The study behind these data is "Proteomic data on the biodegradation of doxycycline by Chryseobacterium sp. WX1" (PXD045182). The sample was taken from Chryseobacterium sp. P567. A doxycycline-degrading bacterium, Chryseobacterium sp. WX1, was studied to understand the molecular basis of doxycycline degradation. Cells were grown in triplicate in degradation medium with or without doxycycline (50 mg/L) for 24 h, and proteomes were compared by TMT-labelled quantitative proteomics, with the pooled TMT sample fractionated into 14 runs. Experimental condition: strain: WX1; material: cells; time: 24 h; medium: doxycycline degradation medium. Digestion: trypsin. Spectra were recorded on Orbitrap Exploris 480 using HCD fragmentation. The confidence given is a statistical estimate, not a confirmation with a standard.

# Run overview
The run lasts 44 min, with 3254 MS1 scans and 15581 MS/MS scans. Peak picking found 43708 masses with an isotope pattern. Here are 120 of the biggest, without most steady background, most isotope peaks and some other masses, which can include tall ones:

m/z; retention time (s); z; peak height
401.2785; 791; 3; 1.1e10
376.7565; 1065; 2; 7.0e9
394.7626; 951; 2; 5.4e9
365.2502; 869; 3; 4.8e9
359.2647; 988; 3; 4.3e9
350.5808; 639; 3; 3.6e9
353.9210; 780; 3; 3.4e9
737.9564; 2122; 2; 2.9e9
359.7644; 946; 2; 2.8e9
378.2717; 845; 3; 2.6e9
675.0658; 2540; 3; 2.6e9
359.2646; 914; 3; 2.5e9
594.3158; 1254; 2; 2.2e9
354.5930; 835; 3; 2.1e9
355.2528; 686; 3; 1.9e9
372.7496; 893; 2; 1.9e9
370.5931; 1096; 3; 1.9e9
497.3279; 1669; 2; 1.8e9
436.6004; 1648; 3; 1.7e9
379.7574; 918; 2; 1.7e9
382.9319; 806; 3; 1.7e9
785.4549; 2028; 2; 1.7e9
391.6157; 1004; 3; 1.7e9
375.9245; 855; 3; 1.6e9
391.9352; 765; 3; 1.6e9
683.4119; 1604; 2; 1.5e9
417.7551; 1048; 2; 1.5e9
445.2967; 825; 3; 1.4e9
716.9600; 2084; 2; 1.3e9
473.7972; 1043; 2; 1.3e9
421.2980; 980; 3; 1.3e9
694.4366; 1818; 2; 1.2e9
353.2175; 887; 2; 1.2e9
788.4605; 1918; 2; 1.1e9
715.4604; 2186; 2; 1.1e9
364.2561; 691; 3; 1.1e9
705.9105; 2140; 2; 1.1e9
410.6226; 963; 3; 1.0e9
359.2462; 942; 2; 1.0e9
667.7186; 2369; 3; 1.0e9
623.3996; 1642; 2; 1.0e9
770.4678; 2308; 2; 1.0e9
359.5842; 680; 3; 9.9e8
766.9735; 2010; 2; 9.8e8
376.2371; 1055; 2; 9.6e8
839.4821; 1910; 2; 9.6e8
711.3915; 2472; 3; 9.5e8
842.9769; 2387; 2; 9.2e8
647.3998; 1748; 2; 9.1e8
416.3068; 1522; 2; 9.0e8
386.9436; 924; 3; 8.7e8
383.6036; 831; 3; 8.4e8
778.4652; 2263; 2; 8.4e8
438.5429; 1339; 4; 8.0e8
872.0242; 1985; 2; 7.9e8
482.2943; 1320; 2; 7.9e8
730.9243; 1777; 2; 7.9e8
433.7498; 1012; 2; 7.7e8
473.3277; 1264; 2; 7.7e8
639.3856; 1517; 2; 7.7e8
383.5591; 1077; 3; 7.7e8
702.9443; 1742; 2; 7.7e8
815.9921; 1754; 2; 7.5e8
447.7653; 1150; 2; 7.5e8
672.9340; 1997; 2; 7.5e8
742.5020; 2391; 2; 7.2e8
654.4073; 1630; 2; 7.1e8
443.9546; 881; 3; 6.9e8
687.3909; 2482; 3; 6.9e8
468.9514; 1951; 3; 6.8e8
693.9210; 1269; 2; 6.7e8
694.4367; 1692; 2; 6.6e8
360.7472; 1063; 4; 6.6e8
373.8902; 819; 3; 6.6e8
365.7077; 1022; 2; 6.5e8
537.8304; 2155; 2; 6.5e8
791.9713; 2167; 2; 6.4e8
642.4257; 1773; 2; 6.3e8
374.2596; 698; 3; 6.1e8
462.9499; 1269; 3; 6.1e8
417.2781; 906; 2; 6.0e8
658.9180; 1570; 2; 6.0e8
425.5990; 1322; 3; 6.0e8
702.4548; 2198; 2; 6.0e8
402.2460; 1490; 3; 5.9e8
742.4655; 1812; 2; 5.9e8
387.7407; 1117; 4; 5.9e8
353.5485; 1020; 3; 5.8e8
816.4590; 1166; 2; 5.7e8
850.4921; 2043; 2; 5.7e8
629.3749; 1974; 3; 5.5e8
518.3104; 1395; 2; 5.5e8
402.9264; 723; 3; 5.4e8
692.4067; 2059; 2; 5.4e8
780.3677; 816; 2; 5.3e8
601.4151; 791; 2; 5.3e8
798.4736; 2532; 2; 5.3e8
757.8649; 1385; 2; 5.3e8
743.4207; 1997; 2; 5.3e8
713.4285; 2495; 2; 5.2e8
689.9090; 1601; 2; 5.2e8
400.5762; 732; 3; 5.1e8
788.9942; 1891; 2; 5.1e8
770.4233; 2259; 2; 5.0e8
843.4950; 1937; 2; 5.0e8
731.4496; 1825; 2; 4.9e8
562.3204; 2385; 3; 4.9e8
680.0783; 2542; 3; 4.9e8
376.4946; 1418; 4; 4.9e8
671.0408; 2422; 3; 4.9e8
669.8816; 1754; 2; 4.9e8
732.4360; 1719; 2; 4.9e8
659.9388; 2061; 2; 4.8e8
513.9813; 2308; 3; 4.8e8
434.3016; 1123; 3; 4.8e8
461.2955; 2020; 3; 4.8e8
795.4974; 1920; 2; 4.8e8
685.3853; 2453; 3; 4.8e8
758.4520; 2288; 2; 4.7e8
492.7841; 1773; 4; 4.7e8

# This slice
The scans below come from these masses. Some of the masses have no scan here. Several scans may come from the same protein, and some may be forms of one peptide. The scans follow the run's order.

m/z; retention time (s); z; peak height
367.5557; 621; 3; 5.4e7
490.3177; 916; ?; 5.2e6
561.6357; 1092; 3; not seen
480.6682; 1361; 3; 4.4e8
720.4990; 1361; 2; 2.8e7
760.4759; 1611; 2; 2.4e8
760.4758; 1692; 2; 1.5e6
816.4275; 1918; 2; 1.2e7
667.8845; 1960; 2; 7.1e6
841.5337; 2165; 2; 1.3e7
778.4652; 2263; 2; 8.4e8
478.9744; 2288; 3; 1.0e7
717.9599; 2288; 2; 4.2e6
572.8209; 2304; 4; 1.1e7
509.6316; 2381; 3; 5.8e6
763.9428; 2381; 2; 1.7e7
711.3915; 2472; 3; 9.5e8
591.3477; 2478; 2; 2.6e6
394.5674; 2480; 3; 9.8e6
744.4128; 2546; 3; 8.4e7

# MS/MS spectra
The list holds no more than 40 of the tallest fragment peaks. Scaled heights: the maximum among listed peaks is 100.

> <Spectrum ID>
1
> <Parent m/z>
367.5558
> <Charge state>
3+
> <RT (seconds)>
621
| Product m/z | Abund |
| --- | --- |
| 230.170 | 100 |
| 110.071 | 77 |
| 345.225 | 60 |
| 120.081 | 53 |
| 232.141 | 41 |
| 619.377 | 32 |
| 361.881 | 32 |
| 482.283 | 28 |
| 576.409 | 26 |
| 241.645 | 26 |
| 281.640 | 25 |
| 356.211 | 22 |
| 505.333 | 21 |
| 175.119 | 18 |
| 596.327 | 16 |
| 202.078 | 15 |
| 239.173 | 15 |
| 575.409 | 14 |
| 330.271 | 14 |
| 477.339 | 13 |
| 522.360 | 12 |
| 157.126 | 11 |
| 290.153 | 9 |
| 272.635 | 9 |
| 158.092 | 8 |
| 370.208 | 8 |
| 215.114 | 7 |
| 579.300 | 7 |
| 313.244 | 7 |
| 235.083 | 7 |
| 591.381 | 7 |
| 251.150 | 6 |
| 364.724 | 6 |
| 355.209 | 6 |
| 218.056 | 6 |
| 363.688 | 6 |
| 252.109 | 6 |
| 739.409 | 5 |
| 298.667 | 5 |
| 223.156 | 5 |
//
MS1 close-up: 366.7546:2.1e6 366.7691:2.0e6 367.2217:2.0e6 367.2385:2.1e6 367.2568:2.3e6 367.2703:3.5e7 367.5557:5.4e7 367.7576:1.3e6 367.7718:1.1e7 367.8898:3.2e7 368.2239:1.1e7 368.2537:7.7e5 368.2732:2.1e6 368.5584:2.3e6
Assignments: 175.119: y1 +R; 232.141: y2 +G; 345.225: y3 +L; 482.283: y4 +H; 241.645: y4²⁺; 596.327: y5 +N; 298.667: y5²⁺; 505.333: b2 +K(+229.16)F; 619.377: b3 +N; 158.092: y1-NH3; 215.114: y2-NH3; 579.300: y5-NH3; 290.153: y5-NH3²⁺; 363.688: y6-NH3²⁺; 739.409: b4-NH3; 370.208: b4-NH3²⁺; 330.271: a1; 477.339: a2; 591.381: a3; 361.881: precursor-NH3³⁺; 223.156: internal HL-CO; 251.150: internal HL; 252.109: internal NH; 110.071: imm(H); 120.081: imm(F); 230.170: intact tag
Putative IDs:
1. K(+229.16)FNHLGR 85%
2. anything else 15%

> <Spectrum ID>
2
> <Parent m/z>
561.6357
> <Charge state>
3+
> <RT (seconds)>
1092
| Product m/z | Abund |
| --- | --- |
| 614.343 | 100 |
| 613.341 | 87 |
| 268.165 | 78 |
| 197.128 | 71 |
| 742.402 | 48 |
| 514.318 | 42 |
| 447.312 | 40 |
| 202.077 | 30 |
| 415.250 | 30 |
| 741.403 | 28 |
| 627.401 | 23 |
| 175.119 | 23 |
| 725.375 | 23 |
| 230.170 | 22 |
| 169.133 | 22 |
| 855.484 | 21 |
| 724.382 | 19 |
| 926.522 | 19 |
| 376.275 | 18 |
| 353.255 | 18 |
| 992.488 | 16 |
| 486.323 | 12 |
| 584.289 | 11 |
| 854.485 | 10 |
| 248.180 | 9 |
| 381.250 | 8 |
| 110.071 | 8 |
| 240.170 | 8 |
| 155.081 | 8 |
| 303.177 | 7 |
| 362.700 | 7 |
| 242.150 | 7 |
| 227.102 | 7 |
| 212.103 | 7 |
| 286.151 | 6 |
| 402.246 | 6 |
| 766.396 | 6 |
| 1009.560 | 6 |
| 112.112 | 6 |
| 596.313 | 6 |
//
Assignments: 175.119: y1 +R; 584.289: y5; 415.250: b2 +(+229.16)-GQ; 514.318: b3 +V; 627.401: b4 +L; 766.396: y7-CH4SO; 992.488: y9-CH4SO; 486.323: a3; 110.071: imm(H); 230.170: intact tag
Putative IDs:
1. (+229.16)-GQVLPEM(+15.99)VNTGHR 90%

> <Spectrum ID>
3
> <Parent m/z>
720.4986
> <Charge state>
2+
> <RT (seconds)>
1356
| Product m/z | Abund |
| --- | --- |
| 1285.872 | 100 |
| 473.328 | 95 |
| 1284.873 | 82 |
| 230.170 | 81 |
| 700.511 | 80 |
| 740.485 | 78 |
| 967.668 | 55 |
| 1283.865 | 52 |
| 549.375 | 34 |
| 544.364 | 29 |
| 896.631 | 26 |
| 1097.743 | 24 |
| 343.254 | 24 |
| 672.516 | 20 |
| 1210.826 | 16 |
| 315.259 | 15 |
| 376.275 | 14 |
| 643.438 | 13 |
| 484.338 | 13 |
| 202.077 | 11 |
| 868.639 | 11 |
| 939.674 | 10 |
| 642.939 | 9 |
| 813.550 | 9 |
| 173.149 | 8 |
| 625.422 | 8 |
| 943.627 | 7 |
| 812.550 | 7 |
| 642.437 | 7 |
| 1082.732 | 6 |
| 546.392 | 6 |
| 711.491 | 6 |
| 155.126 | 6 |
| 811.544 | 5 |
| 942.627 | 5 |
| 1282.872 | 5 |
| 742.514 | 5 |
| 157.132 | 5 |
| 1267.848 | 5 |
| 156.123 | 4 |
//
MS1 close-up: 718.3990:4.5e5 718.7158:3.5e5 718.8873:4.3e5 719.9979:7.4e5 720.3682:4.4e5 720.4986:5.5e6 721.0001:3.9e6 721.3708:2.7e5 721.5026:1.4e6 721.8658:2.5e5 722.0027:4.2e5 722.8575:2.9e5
Assignments: 376.275: y1 +K(+229.16); 473.328: y2 +P; 544.364: y3 +A; 643.438: y4 +V; 740.485: y5 +P; 1097.743: y6 +K(+229.16); 549.375: y6²⁺; 343.254: b1 +(+229.16)-I; 700.511: b2 +K(+229.16); 896.631: b4 +PV; 967.668: b5 +A; 484.338: b5²⁺; 625.422: y4-H2O; 315.259: a1; 672.516: a2; 868.639: a4; 939.674: a5; 711.491: precursor-H2O²⁺; 230.170: intact tag
Putative IDs:
1. (+229.16)-IK(+229.16)PVAPK(+229.16) 99%

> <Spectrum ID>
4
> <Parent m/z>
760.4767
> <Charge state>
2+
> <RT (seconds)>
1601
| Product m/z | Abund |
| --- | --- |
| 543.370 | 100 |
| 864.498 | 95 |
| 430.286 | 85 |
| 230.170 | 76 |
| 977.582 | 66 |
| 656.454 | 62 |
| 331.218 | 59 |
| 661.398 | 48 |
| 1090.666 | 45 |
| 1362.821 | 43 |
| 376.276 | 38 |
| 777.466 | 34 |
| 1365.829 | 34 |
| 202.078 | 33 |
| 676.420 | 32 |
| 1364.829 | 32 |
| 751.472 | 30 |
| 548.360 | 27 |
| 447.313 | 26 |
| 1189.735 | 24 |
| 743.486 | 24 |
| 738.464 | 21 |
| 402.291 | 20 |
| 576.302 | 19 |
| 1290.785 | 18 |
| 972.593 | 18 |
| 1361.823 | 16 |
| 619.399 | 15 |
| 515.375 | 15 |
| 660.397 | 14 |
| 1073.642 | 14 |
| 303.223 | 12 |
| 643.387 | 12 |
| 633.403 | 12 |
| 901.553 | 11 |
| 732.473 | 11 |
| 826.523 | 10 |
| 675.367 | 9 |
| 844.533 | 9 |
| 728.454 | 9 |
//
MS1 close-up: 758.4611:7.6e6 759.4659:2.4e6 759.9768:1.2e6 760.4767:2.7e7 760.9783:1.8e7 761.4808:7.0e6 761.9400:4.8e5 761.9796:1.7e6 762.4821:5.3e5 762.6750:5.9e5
Assignments: 376.276: y1 +K(+229.16); 447.313: y2 +A; 548.360: y3 +T; 619.399: y4 +A; 676.420: y5 +G; 777.466: y6 +T; 864.498: y7 +S; 977.582: y8 +I; 1090.666: y9 +I; 1189.735: y10 +V; 331.218: b1 +(+229.16)-T; 430.286: b2 +V; 543.370: b3 +I; 656.454: b4 +I; 743.486: b5 +S; 844.533: b6 +T; 901.553: b7 +G; 972.593: b8 +A; 1073.642: b9 +T; 826.523: b6-H2O; 303.223: a1; 402.291: a2; 515.375: a3; 751.472: precursor-H2O²⁺; 230.170: intact tag
Putative IDs:
1. (+229.16)-TVIISTGATAK(+229.16) 99%

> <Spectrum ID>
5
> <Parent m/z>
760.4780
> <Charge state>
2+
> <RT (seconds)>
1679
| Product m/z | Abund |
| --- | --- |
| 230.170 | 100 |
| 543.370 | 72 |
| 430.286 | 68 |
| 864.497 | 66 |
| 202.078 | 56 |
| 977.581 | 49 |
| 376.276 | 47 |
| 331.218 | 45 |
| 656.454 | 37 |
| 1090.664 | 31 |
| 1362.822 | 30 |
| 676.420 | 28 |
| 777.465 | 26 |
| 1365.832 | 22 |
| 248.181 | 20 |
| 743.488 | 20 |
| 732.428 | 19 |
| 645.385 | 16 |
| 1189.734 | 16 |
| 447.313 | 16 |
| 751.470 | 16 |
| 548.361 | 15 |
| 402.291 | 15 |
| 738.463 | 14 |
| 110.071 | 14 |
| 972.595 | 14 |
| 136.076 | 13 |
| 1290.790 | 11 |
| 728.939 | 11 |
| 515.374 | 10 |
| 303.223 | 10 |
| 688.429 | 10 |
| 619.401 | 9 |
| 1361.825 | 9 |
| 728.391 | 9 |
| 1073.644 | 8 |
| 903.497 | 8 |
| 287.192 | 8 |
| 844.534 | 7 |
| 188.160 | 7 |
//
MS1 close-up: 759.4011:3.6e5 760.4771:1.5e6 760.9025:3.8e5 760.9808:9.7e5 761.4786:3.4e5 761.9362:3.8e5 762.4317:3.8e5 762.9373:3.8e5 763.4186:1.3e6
The same precursor as scan 4. The peaks in common include that scan's y3, y4, y5, y6, y7, y8, y9 and y10.
Assignments: 376.276: y1 +K(+229.16); 447.313: y2 +A; 548.361: y3 +T; 619.401: y4 +A; 676.420: y5 +G; 777.465: y6 +T; 864.497: y7 +S; 977.581: y8 +I; 1090.664: y9 +I; 1189.734: y10 +V; 331.218: b1 +(+229.16)-T; 430.286: b2 +V; 543.370: b3 +I; 656.454: b4 +I; 743.488: b5 +S; 844.534: b6 +T; 972.595: b8 +GA; 1073.644: b9 +T; 303.223: a1; 402.291: a2; 515.374: a3; 751.470: precursor-H2O²⁺; 230.170: intact tag
Putative IDs:
1. (+229.16)-TVIISTGATAK(+229.16) 99%

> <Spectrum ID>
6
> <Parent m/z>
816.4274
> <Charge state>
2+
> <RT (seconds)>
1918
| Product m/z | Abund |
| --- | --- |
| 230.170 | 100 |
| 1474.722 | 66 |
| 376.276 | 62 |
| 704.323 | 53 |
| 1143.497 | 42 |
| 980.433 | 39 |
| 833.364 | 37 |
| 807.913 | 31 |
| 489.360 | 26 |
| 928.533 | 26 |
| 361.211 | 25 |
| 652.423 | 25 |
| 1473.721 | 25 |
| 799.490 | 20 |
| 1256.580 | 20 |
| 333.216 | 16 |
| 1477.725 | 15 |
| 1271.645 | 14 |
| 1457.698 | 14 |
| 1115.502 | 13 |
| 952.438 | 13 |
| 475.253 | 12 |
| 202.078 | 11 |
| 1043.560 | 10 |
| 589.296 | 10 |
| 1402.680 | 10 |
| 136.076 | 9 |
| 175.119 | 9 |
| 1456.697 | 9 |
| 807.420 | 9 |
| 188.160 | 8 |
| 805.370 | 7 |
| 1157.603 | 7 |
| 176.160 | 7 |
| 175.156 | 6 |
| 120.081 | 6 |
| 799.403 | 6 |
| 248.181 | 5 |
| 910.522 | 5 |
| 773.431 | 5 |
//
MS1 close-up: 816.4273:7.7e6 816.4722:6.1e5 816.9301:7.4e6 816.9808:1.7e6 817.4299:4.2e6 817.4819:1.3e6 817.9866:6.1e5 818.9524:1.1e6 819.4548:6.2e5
Assignments: 376.276: y1 +K(+229.16); 489.360: y2 +I; 652.423: y3 +Y; 799.490: y4 +F; 928.533: y5 +E; 1043.560: y6 +D; 1157.603: y7 +N; 1271.645: y8 +N; 361.211: b1 +(+229.16)-M; 475.253: b2 +N; 589.296: b3 +N; 704.323: b4 +D; 833.364: b5 +E; 980.433: b6 +F; 1143.497: b7 +Y; 1256.580: b8 +I; 910.522: y5-H2O; 333.216: a1; 805.370: a5; 952.438: a6; 1115.502: a7; 807.420: precursor-H2O²⁺; 807.913: precursor-NH3²⁺; 120.081: imm(F); 136.076: imm(Y); 230.170: intact tag
Putative IDs:
1. (+229.16)-MNNDEFYIK(+229.16) 99%

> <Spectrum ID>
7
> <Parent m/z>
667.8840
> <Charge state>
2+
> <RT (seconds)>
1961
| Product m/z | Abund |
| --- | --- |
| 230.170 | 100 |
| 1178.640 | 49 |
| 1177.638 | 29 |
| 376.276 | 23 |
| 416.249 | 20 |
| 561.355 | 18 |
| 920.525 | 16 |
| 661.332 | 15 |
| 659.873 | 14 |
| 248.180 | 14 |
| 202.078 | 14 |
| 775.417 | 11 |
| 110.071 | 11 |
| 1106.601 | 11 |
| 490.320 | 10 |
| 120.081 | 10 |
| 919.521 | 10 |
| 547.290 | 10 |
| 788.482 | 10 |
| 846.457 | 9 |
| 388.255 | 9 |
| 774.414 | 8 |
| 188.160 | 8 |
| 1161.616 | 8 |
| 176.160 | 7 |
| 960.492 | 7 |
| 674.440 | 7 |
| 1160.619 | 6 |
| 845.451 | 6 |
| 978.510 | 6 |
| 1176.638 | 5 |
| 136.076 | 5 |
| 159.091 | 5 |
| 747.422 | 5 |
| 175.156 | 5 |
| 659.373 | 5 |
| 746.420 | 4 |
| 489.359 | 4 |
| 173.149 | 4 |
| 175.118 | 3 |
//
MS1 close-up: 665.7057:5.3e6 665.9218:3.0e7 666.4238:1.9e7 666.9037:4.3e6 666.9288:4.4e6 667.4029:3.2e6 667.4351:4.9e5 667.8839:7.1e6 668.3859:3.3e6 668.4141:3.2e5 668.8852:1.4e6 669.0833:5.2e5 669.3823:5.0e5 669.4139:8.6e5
Assignments: 376.276: y1 +K(+229.16); 490.320: y2 +N; 561.355: y3 +A; 674.440: y4 +I; 788.482: y5 +N; 919.521: y6 +M; 416.249: b1 +(+229.16)-W; 547.290: b2 +M; 661.332: b3 +N; 774.414: b4 +I; 845.451: b5 +A; 388.255: a1; 746.420: a4; 659.373: precursor-NH3²⁺; 159.091: imm(W); 230.170: intact tag
Putative IDs:
1. (+229.16)-WMNIANK(+229.16) 95%

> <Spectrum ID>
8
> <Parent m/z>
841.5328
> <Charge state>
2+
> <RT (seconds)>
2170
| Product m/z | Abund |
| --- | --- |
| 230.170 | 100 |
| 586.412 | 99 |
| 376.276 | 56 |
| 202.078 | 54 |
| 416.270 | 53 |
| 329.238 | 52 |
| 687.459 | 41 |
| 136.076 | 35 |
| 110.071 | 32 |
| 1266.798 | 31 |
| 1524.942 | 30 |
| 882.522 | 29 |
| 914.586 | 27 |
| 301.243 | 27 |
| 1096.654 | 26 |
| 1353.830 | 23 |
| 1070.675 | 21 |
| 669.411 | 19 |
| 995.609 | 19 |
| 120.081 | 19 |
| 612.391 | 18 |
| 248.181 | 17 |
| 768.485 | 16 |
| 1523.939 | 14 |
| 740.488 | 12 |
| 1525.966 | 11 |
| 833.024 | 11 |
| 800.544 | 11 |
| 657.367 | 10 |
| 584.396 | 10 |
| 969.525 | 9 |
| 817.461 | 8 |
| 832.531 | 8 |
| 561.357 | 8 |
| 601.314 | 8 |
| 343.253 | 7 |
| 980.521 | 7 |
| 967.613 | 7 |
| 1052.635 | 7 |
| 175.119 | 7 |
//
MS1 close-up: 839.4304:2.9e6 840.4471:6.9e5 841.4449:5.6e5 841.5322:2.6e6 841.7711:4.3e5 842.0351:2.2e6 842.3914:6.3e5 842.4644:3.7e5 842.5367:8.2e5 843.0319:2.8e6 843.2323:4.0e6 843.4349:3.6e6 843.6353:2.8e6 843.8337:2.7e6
Assignments: 376.276: y1 +K(+229.16); 586.412: y3 +PL; 687.459: y4 +T; 800.544: y5 +I; 914.586: y6 +N; 1070.675: y8 +GV; 1266.798: y10 +PV; 1353.830: y11 +S; 329.238: b1 +(+229.16)-V; 416.270: b2 +S; 612.391: b4 +PV; 669.411: b5 +G; 768.485: b6 +V; 882.522: b7 +N; 995.609: b8 +I; 1096.654: b9 +T; 301.243: a1; 584.396: a4; 740.488: a6; 967.613: a8; 832.531: precursor-H2O²⁺; 833.024: precursor-NH3²⁺; 230.170: intact tag
Putative IDs:
1. (+229.16)-VSPVGVNITPLK(+229.16) 99%

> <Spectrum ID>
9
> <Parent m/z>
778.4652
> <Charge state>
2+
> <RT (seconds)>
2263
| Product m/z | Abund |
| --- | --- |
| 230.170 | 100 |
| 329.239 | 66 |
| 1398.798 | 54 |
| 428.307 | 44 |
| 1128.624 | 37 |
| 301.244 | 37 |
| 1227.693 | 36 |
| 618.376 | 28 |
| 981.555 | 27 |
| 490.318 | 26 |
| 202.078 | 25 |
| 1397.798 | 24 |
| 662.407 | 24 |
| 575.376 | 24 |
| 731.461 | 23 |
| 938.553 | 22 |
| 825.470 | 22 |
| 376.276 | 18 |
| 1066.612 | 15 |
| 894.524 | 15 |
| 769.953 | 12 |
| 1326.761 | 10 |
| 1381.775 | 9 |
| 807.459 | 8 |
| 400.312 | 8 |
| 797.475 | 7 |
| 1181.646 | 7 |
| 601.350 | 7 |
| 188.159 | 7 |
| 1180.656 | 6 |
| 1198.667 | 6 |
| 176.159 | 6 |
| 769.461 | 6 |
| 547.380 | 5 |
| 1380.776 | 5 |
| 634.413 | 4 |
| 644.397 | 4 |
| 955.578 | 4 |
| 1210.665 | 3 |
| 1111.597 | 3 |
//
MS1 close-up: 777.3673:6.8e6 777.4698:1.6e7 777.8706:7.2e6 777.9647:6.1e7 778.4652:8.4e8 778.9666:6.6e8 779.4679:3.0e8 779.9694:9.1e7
Assignments: 376.276: y1 +K(+229.16); 490.318: y2 +N; 618.376: y3 +Q; 731.461: y4 +L; 894.524: y5 +Y; 981.555: y6 +S; 1128.624: y7 +F; 1227.693: y8 +V; 329.239: b1 +(+229.16)-V; 428.307: b2 +V; 575.376: b3 +F; 662.407: b4 +S; 825.470: b5 +Y; 938.553: b6 +L; 1066.612: b7 +Q; 1180.656: b8 +N; 601.350: y3-NH3; 1111.597: y7-NH3; 1210.665: y8-NH3; 644.397: b4-H2O; 807.459: b5-H2O; 301.244: a1; 400.312: a2; 547.380: a3; 634.413: a4; 797.475: a5; 769.461: precursor-H2O²⁺; 769.953: precursor-NH3²⁺; 230.170: intact tag
Putative IDs:
1. (+229.16)-VVFSYLQNK(+229.16) 99%

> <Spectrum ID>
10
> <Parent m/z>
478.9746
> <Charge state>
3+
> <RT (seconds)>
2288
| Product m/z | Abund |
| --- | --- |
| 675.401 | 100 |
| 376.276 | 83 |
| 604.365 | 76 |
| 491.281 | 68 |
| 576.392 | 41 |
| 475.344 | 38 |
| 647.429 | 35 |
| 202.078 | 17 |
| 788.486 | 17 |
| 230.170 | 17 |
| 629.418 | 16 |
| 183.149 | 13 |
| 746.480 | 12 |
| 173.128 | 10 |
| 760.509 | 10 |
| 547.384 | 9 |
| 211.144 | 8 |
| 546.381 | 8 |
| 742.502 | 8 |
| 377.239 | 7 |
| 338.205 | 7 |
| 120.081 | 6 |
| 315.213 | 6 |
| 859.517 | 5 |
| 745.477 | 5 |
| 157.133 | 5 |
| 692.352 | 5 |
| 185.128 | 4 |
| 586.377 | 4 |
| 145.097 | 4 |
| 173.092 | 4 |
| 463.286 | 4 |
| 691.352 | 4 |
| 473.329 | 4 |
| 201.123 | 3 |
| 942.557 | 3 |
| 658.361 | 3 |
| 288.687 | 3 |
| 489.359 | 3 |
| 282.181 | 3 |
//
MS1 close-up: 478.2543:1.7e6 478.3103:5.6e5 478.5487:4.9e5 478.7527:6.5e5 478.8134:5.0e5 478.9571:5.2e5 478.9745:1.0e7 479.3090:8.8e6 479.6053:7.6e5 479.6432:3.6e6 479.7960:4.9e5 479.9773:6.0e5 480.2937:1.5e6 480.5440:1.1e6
Assignments: 376.276: y1 +K(+229.16); 475.344: y2 +V; 576.392: y3 +T; 647.429: y4 +A; 760.509: y5 +I; 377.239: b1 +(+229.16)-F; 491.281: b2 +N; 604.365: b3 +I; 675.401: b4 +A; 788.486: b5 +I; 859.517: b6 +A; 629.418: y4-H2O; 315.213: y4-H2O²⁺; 742.502: y5-H2O; 942.557: b7-H2O; 463.286: a2; 145.097: internal AT-CO; 157.133: internal IA-CO; 173.092: internal AT; 173.128: internal TV-CO; 185.128: internal IA; 201.123: internal TV; 120.081: imm(F); 230.170: intact tag
Putative IDs:
1. (+229.16)-FNIAIATVK(+229.16) 99%

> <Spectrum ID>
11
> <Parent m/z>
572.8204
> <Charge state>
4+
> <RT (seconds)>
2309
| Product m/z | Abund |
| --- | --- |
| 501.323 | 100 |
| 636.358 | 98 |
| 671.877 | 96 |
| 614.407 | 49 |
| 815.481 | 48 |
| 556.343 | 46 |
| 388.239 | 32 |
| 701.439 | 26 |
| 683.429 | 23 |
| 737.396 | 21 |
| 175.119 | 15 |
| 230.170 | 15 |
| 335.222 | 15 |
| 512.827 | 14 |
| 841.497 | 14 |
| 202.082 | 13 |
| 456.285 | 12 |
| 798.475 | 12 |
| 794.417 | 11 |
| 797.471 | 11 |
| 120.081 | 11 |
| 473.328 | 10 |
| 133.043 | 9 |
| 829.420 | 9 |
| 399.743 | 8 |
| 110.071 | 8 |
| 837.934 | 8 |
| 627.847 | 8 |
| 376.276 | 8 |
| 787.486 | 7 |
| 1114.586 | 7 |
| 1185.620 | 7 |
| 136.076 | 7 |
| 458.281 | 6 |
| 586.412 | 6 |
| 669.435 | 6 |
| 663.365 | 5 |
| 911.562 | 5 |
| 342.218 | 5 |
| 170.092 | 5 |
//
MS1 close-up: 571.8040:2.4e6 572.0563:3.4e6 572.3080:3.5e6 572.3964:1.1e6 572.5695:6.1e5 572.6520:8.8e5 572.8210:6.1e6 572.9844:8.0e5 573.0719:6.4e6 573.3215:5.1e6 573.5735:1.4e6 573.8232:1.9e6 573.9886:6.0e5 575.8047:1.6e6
Assignments: 175.119: y1 +R; 669.435: y3 +HK(+229.16); 335.222: y3²⁺; 798.475: y4 +E; 399.743: y4²⁺; 911.562: y5 +I; 456.285: y5²⁺; 512.827: y6²⁺ +L; 342.218: y6³⁺; 556.343: y7²⁺ +S; 636.358: y8²⁺ +C(+57.02); 671.877: y9²⁺ +A; 737.396: y10²⁺ +M; 794.417: y11²⁺ +N; 837.934: y12²⁺ +S; 388.239: b2 +(+229.16)-SA; 501.323: b3 +L; 614.407: b4 +L; 701.439: b5 +S; 815.481: b6 +N; 627.847: y8-NH3²⁺; 663.365: y9-NH3²⁺; 829.420: y12-NH3²⁺; 683.429: b5-H2O; 797.471: b6-H2O; 473.328: a3; 586.412: a4; 787.486: a6; 202.082: internal SN; 110.071: imm(H); 133.043: imm(C(cam)); 230.170: intact tag
Putative IDs:
1. (+229.16)-SALLSNMAC(+57.02)SLIEHK(+229.16)R 99%

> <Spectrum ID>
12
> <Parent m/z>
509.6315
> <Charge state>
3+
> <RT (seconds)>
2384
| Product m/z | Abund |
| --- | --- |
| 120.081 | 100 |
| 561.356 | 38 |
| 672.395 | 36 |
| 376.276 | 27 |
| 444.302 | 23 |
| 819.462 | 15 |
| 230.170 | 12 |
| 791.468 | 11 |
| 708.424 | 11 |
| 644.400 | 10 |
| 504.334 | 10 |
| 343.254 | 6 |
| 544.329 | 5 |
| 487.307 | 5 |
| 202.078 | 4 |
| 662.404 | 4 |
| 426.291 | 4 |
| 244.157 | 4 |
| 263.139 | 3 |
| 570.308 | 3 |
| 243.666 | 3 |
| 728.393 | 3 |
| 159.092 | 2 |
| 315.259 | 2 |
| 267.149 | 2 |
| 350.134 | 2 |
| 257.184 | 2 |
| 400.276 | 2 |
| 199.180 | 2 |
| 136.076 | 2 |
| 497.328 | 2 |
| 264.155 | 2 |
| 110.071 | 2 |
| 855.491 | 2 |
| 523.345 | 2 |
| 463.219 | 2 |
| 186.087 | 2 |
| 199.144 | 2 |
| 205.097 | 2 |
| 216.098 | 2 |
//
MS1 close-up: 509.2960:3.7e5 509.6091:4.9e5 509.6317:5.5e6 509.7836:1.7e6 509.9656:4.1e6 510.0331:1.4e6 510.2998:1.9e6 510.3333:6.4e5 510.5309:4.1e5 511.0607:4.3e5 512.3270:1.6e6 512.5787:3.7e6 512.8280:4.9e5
Assignments: 376.276: y1 +K(+229.16); 504.334: y2 +Q; 561.356: y3 +G; 708.424: y4 +F; 855.491: y5 +F; 343.254: b1 +(+229.16)-L; 444.302: b2 +T; 672.395: b4 +PM; 819.462: b5 +F; 487.307: y2-NH3; 244.157: y2-NH3²⁺; 544.329: y3-NH3; 426.291: b2-H2O; 523.345: b3-H2O; 315.259: a1; 644.400: a4; 791.468: a5; 186.087: internal GQ; 205.097: internal FG; 120.081: imm(F); 230.170: intact tag
Putative IDs:
1. (+229.16)-LTPMFFGQK(+229.16) 99%

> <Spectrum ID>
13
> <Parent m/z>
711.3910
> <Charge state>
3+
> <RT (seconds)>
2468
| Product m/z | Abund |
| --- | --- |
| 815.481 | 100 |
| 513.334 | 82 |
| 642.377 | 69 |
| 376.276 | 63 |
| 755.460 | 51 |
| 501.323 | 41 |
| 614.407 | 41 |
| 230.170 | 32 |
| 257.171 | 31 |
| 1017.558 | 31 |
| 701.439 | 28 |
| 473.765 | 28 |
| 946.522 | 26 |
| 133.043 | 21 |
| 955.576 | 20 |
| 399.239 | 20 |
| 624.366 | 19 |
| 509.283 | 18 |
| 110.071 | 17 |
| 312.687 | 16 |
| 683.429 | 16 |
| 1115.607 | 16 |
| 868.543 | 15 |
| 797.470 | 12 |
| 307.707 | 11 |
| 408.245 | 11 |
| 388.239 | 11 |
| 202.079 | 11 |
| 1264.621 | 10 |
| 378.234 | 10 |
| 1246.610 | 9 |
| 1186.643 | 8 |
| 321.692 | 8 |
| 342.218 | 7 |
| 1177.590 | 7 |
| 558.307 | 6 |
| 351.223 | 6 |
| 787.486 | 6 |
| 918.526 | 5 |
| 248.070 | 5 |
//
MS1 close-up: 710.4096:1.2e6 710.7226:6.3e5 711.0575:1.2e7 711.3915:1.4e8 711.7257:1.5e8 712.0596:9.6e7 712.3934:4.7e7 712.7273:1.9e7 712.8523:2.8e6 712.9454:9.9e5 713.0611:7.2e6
Compared with scan 11, this peptide measures about 156.10 Da lighter. Shared peaks include that scan's b2, b3, b4, b5 and b6. Shifted by that mass, divided by the ion's charge: that scan's y3 to 513.334 (y2 here), y3²⁺ to 257.171 (y2²⁺ here), y4 to 642.377 (y3 here), y4²⁺ to 321.692 (y3²⁺ here), y5 to 755.460 (y4 here).
Assignments: 376.276: y1 +K(+229.16); 513.334: y2 +H; 257.171: y2²⁺; 642.377: y3 +E; 321.692: y3²⁺; 755.460: y4 +I; 378.234: y4²⁺; 868.543: y5 +L; 955.576: y6 +S; 1115.607: y7 +C(+57.02); 558.307: y7²⁺; 1186.643: y8 +A; 388.239: b2 +(+229.16)-SA; 501.323: b3 +L; 614.407: b4 +L; 701.439: b5 +S; 815.481: b6 +N; 946.522: b7 +M; 1017.558: b8 +A; 1177.590: b9 +C(+57.02); 1264.621: b10 +S; 624.366: y3-H2O; 312.687: y3-H2O²⁺; 683.429: b5-H2O; 797.470: b6-H2O; 1246.610: b10-H2O; 787.486: a6; 918.526: a7; 248.070: internal C(+57.02)S; 110.071: imm(H); 133.043: imm(C(cam)); 230.170: intact tag
Putative IDs:
1. (+229.16)-SALLSNMAC(+57.02)SLIEHK(+229.16) 99%

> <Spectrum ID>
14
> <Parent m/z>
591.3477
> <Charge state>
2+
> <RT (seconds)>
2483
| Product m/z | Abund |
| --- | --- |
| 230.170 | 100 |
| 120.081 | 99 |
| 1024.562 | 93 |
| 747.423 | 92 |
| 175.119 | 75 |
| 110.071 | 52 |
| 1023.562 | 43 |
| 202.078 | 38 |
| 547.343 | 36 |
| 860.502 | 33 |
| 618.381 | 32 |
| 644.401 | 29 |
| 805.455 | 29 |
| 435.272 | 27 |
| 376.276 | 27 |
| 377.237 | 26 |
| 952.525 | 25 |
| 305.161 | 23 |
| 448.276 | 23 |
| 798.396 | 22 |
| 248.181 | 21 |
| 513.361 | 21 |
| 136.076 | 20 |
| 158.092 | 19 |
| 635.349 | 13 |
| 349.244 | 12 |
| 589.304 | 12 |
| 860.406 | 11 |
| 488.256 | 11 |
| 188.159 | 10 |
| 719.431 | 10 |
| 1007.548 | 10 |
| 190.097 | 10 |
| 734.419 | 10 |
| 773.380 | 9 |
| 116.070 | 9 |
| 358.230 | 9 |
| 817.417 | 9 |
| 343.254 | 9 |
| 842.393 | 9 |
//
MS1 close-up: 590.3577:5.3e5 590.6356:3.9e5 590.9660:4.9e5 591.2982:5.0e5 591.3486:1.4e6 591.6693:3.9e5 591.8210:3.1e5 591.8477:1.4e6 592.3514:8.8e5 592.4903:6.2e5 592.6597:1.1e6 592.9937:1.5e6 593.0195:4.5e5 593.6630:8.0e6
Assignments: 175.119: y1 +R; 435.272: y3 +LF; 635.349: y5 +AE; 734.419: y6 +V; 805.455: y7 +A; 377.237: b1 +(+229.16)-F; 448.276: b2 +A; 547.343: b3 +V; 618.381: b4 +A; 747.423: b5 +E; 860.502: b6 +L; 158.092: y1-NH3; 305.161: y2-NH3; 349.244: a1; 719.431: a5; 120.081: imm(F); 230.170: intact tag
Putative IDs:
1. (+229.16)-FAVAELFR 99%

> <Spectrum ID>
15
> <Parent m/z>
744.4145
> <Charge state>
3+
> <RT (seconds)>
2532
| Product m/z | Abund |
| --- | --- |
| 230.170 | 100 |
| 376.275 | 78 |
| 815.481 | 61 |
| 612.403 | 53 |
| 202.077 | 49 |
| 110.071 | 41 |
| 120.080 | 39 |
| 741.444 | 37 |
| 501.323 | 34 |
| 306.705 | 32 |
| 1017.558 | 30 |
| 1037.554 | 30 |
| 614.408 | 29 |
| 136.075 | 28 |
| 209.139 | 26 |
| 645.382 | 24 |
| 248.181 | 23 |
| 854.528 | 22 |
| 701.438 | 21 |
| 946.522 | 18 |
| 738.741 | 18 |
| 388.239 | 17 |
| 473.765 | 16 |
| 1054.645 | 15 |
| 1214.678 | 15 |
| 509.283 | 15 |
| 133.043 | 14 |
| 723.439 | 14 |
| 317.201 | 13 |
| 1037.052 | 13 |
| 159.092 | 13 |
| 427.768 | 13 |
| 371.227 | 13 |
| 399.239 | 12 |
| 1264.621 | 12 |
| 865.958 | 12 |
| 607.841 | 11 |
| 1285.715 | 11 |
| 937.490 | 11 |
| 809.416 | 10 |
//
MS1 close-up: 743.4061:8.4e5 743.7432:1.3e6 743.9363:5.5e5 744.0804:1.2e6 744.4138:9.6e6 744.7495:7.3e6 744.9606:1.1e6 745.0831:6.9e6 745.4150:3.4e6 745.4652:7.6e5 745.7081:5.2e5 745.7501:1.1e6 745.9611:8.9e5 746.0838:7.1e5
Compared with scan 11, the neutral mass is about 57.03 Da lighter. Recurring here: that scan's b2, b3, b4, b5 and b6. Shifted by that mass, divided by the ion's charge: that scan's y8²⁺ to 607.841, y12²⁺ to 809.416.
Assignments: 1214.678: y8; 607.841: y8²⁺; 1285.715: y9 +A; 809.416: y12²⁺ +SNM; 865.958: y13²⁺ +L; 317.201: b1 +(+229.16)-S; 388.239: b2 +A; 501.323: b3 +L; 614.408: b4 +L; 701.438: b5 +S; 815.481: b6 +N; 946.522: b7 +M; 1017.558: b8 +A; 738.741: precursor-NH3³⁺; 110.071: imm(H); 230.170: intact tag
Putative IDs:
1. (+229.16)-SALLSNMACSLIEHK(+229.16)R 99%

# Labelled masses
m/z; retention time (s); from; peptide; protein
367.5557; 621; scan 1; K(+229.16)FNHLGR; rplQ
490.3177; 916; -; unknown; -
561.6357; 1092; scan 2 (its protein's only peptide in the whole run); (+229.16)-GQVLPEM(+15.99)VNTGHR; Cupin (A0A411DLV4) (rests on one peptide)
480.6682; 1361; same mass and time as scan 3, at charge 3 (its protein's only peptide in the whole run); (+229.16)-IK(+229.16)PVAPK(+229.16); Pyridoxamine 5'-phosphate oxidase (A0A411DJ08) (rests on one peptide)
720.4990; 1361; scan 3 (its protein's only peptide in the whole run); (+229.16)-IK(+229.16)PVAPK(+229.16); Pyridoxamine 5'-phosphate oxidase (A0A411DJ08) (rests on one peptide)
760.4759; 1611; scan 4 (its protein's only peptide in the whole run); (+229.16)-TVIISTGATAK(+229.16); trxB (rests on one peptide)
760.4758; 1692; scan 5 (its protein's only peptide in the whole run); (+229.16)-TVIISTGATAK(+229.16); trxB (rests on one peptide)
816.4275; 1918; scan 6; (+229.16)-MNNDEFYIK(+229.16); ribD
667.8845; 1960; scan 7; (+229.16)-WMNIANK(+229.16); a variant or close relative of Carboxypeptidase regulatory-like domain-containing protein (A0AAD0YV58)
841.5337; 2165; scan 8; (+229.16)-VSPVGVNITPLK(+229.16); DUF4403 family protein (A0A411DKA0)
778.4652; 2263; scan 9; (+229.16)-VVFSYLQNK(+229.16); rplQ
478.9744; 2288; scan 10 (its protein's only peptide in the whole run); (+229.16)-FNIAIATVK(+229.16); Biopolymer transporter ExbD (A0A1Z3W726) (rests on one peptide)
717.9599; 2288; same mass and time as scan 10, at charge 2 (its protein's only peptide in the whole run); (+229.16)-FNIAIATVK(+229.16); Biopolymer transporter ExbD (A0A1Z3W726) (rests on one peptide)
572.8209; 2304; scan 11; (+229.16)-SALLSNMAC(+57.02)SLIEHK(+229.16)R; rplQ
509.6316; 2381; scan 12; (+229.16)-LTPMFFGQK(+229.16); Carboxypeptidase regulatory-like domain-containing protein (A0AAD0YV58)
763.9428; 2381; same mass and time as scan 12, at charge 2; (+229.16)-LTPMFFGQK(+229.16); Carboxypeptidase regulatory-like domain-containing protein (A0AAD0YV58)
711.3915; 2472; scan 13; (+229.16)-SALLSNMAC(+57.02)SLIEHK(+229.16); rplQ
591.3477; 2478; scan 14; (+229.16)-FAVAELFR; rplQ
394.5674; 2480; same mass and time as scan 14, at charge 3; (+229.16)-FAVAELFR; rplQ
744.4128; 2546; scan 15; (+229.16)-SALLSNMACSLIEHK(+229.16)R; rplQ

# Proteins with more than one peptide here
- Scans 1, 9, 11, 13, 14 and 15: 5 peptides of Large ribosomal subunit protein bL17 (rplQ, A0A1Z3W7H4, Chryseobacterium indologenes). These scans cover residues 6-12, 18-33 and 65-81 of its 173 residues.
- Scans 7 and 12: 2 peptides of Carboxypeptidase regulatory-like domain-containing protein (EG352_14745, A0AAD0YV58, Chryseobacterium indologenes) or of its close relatives.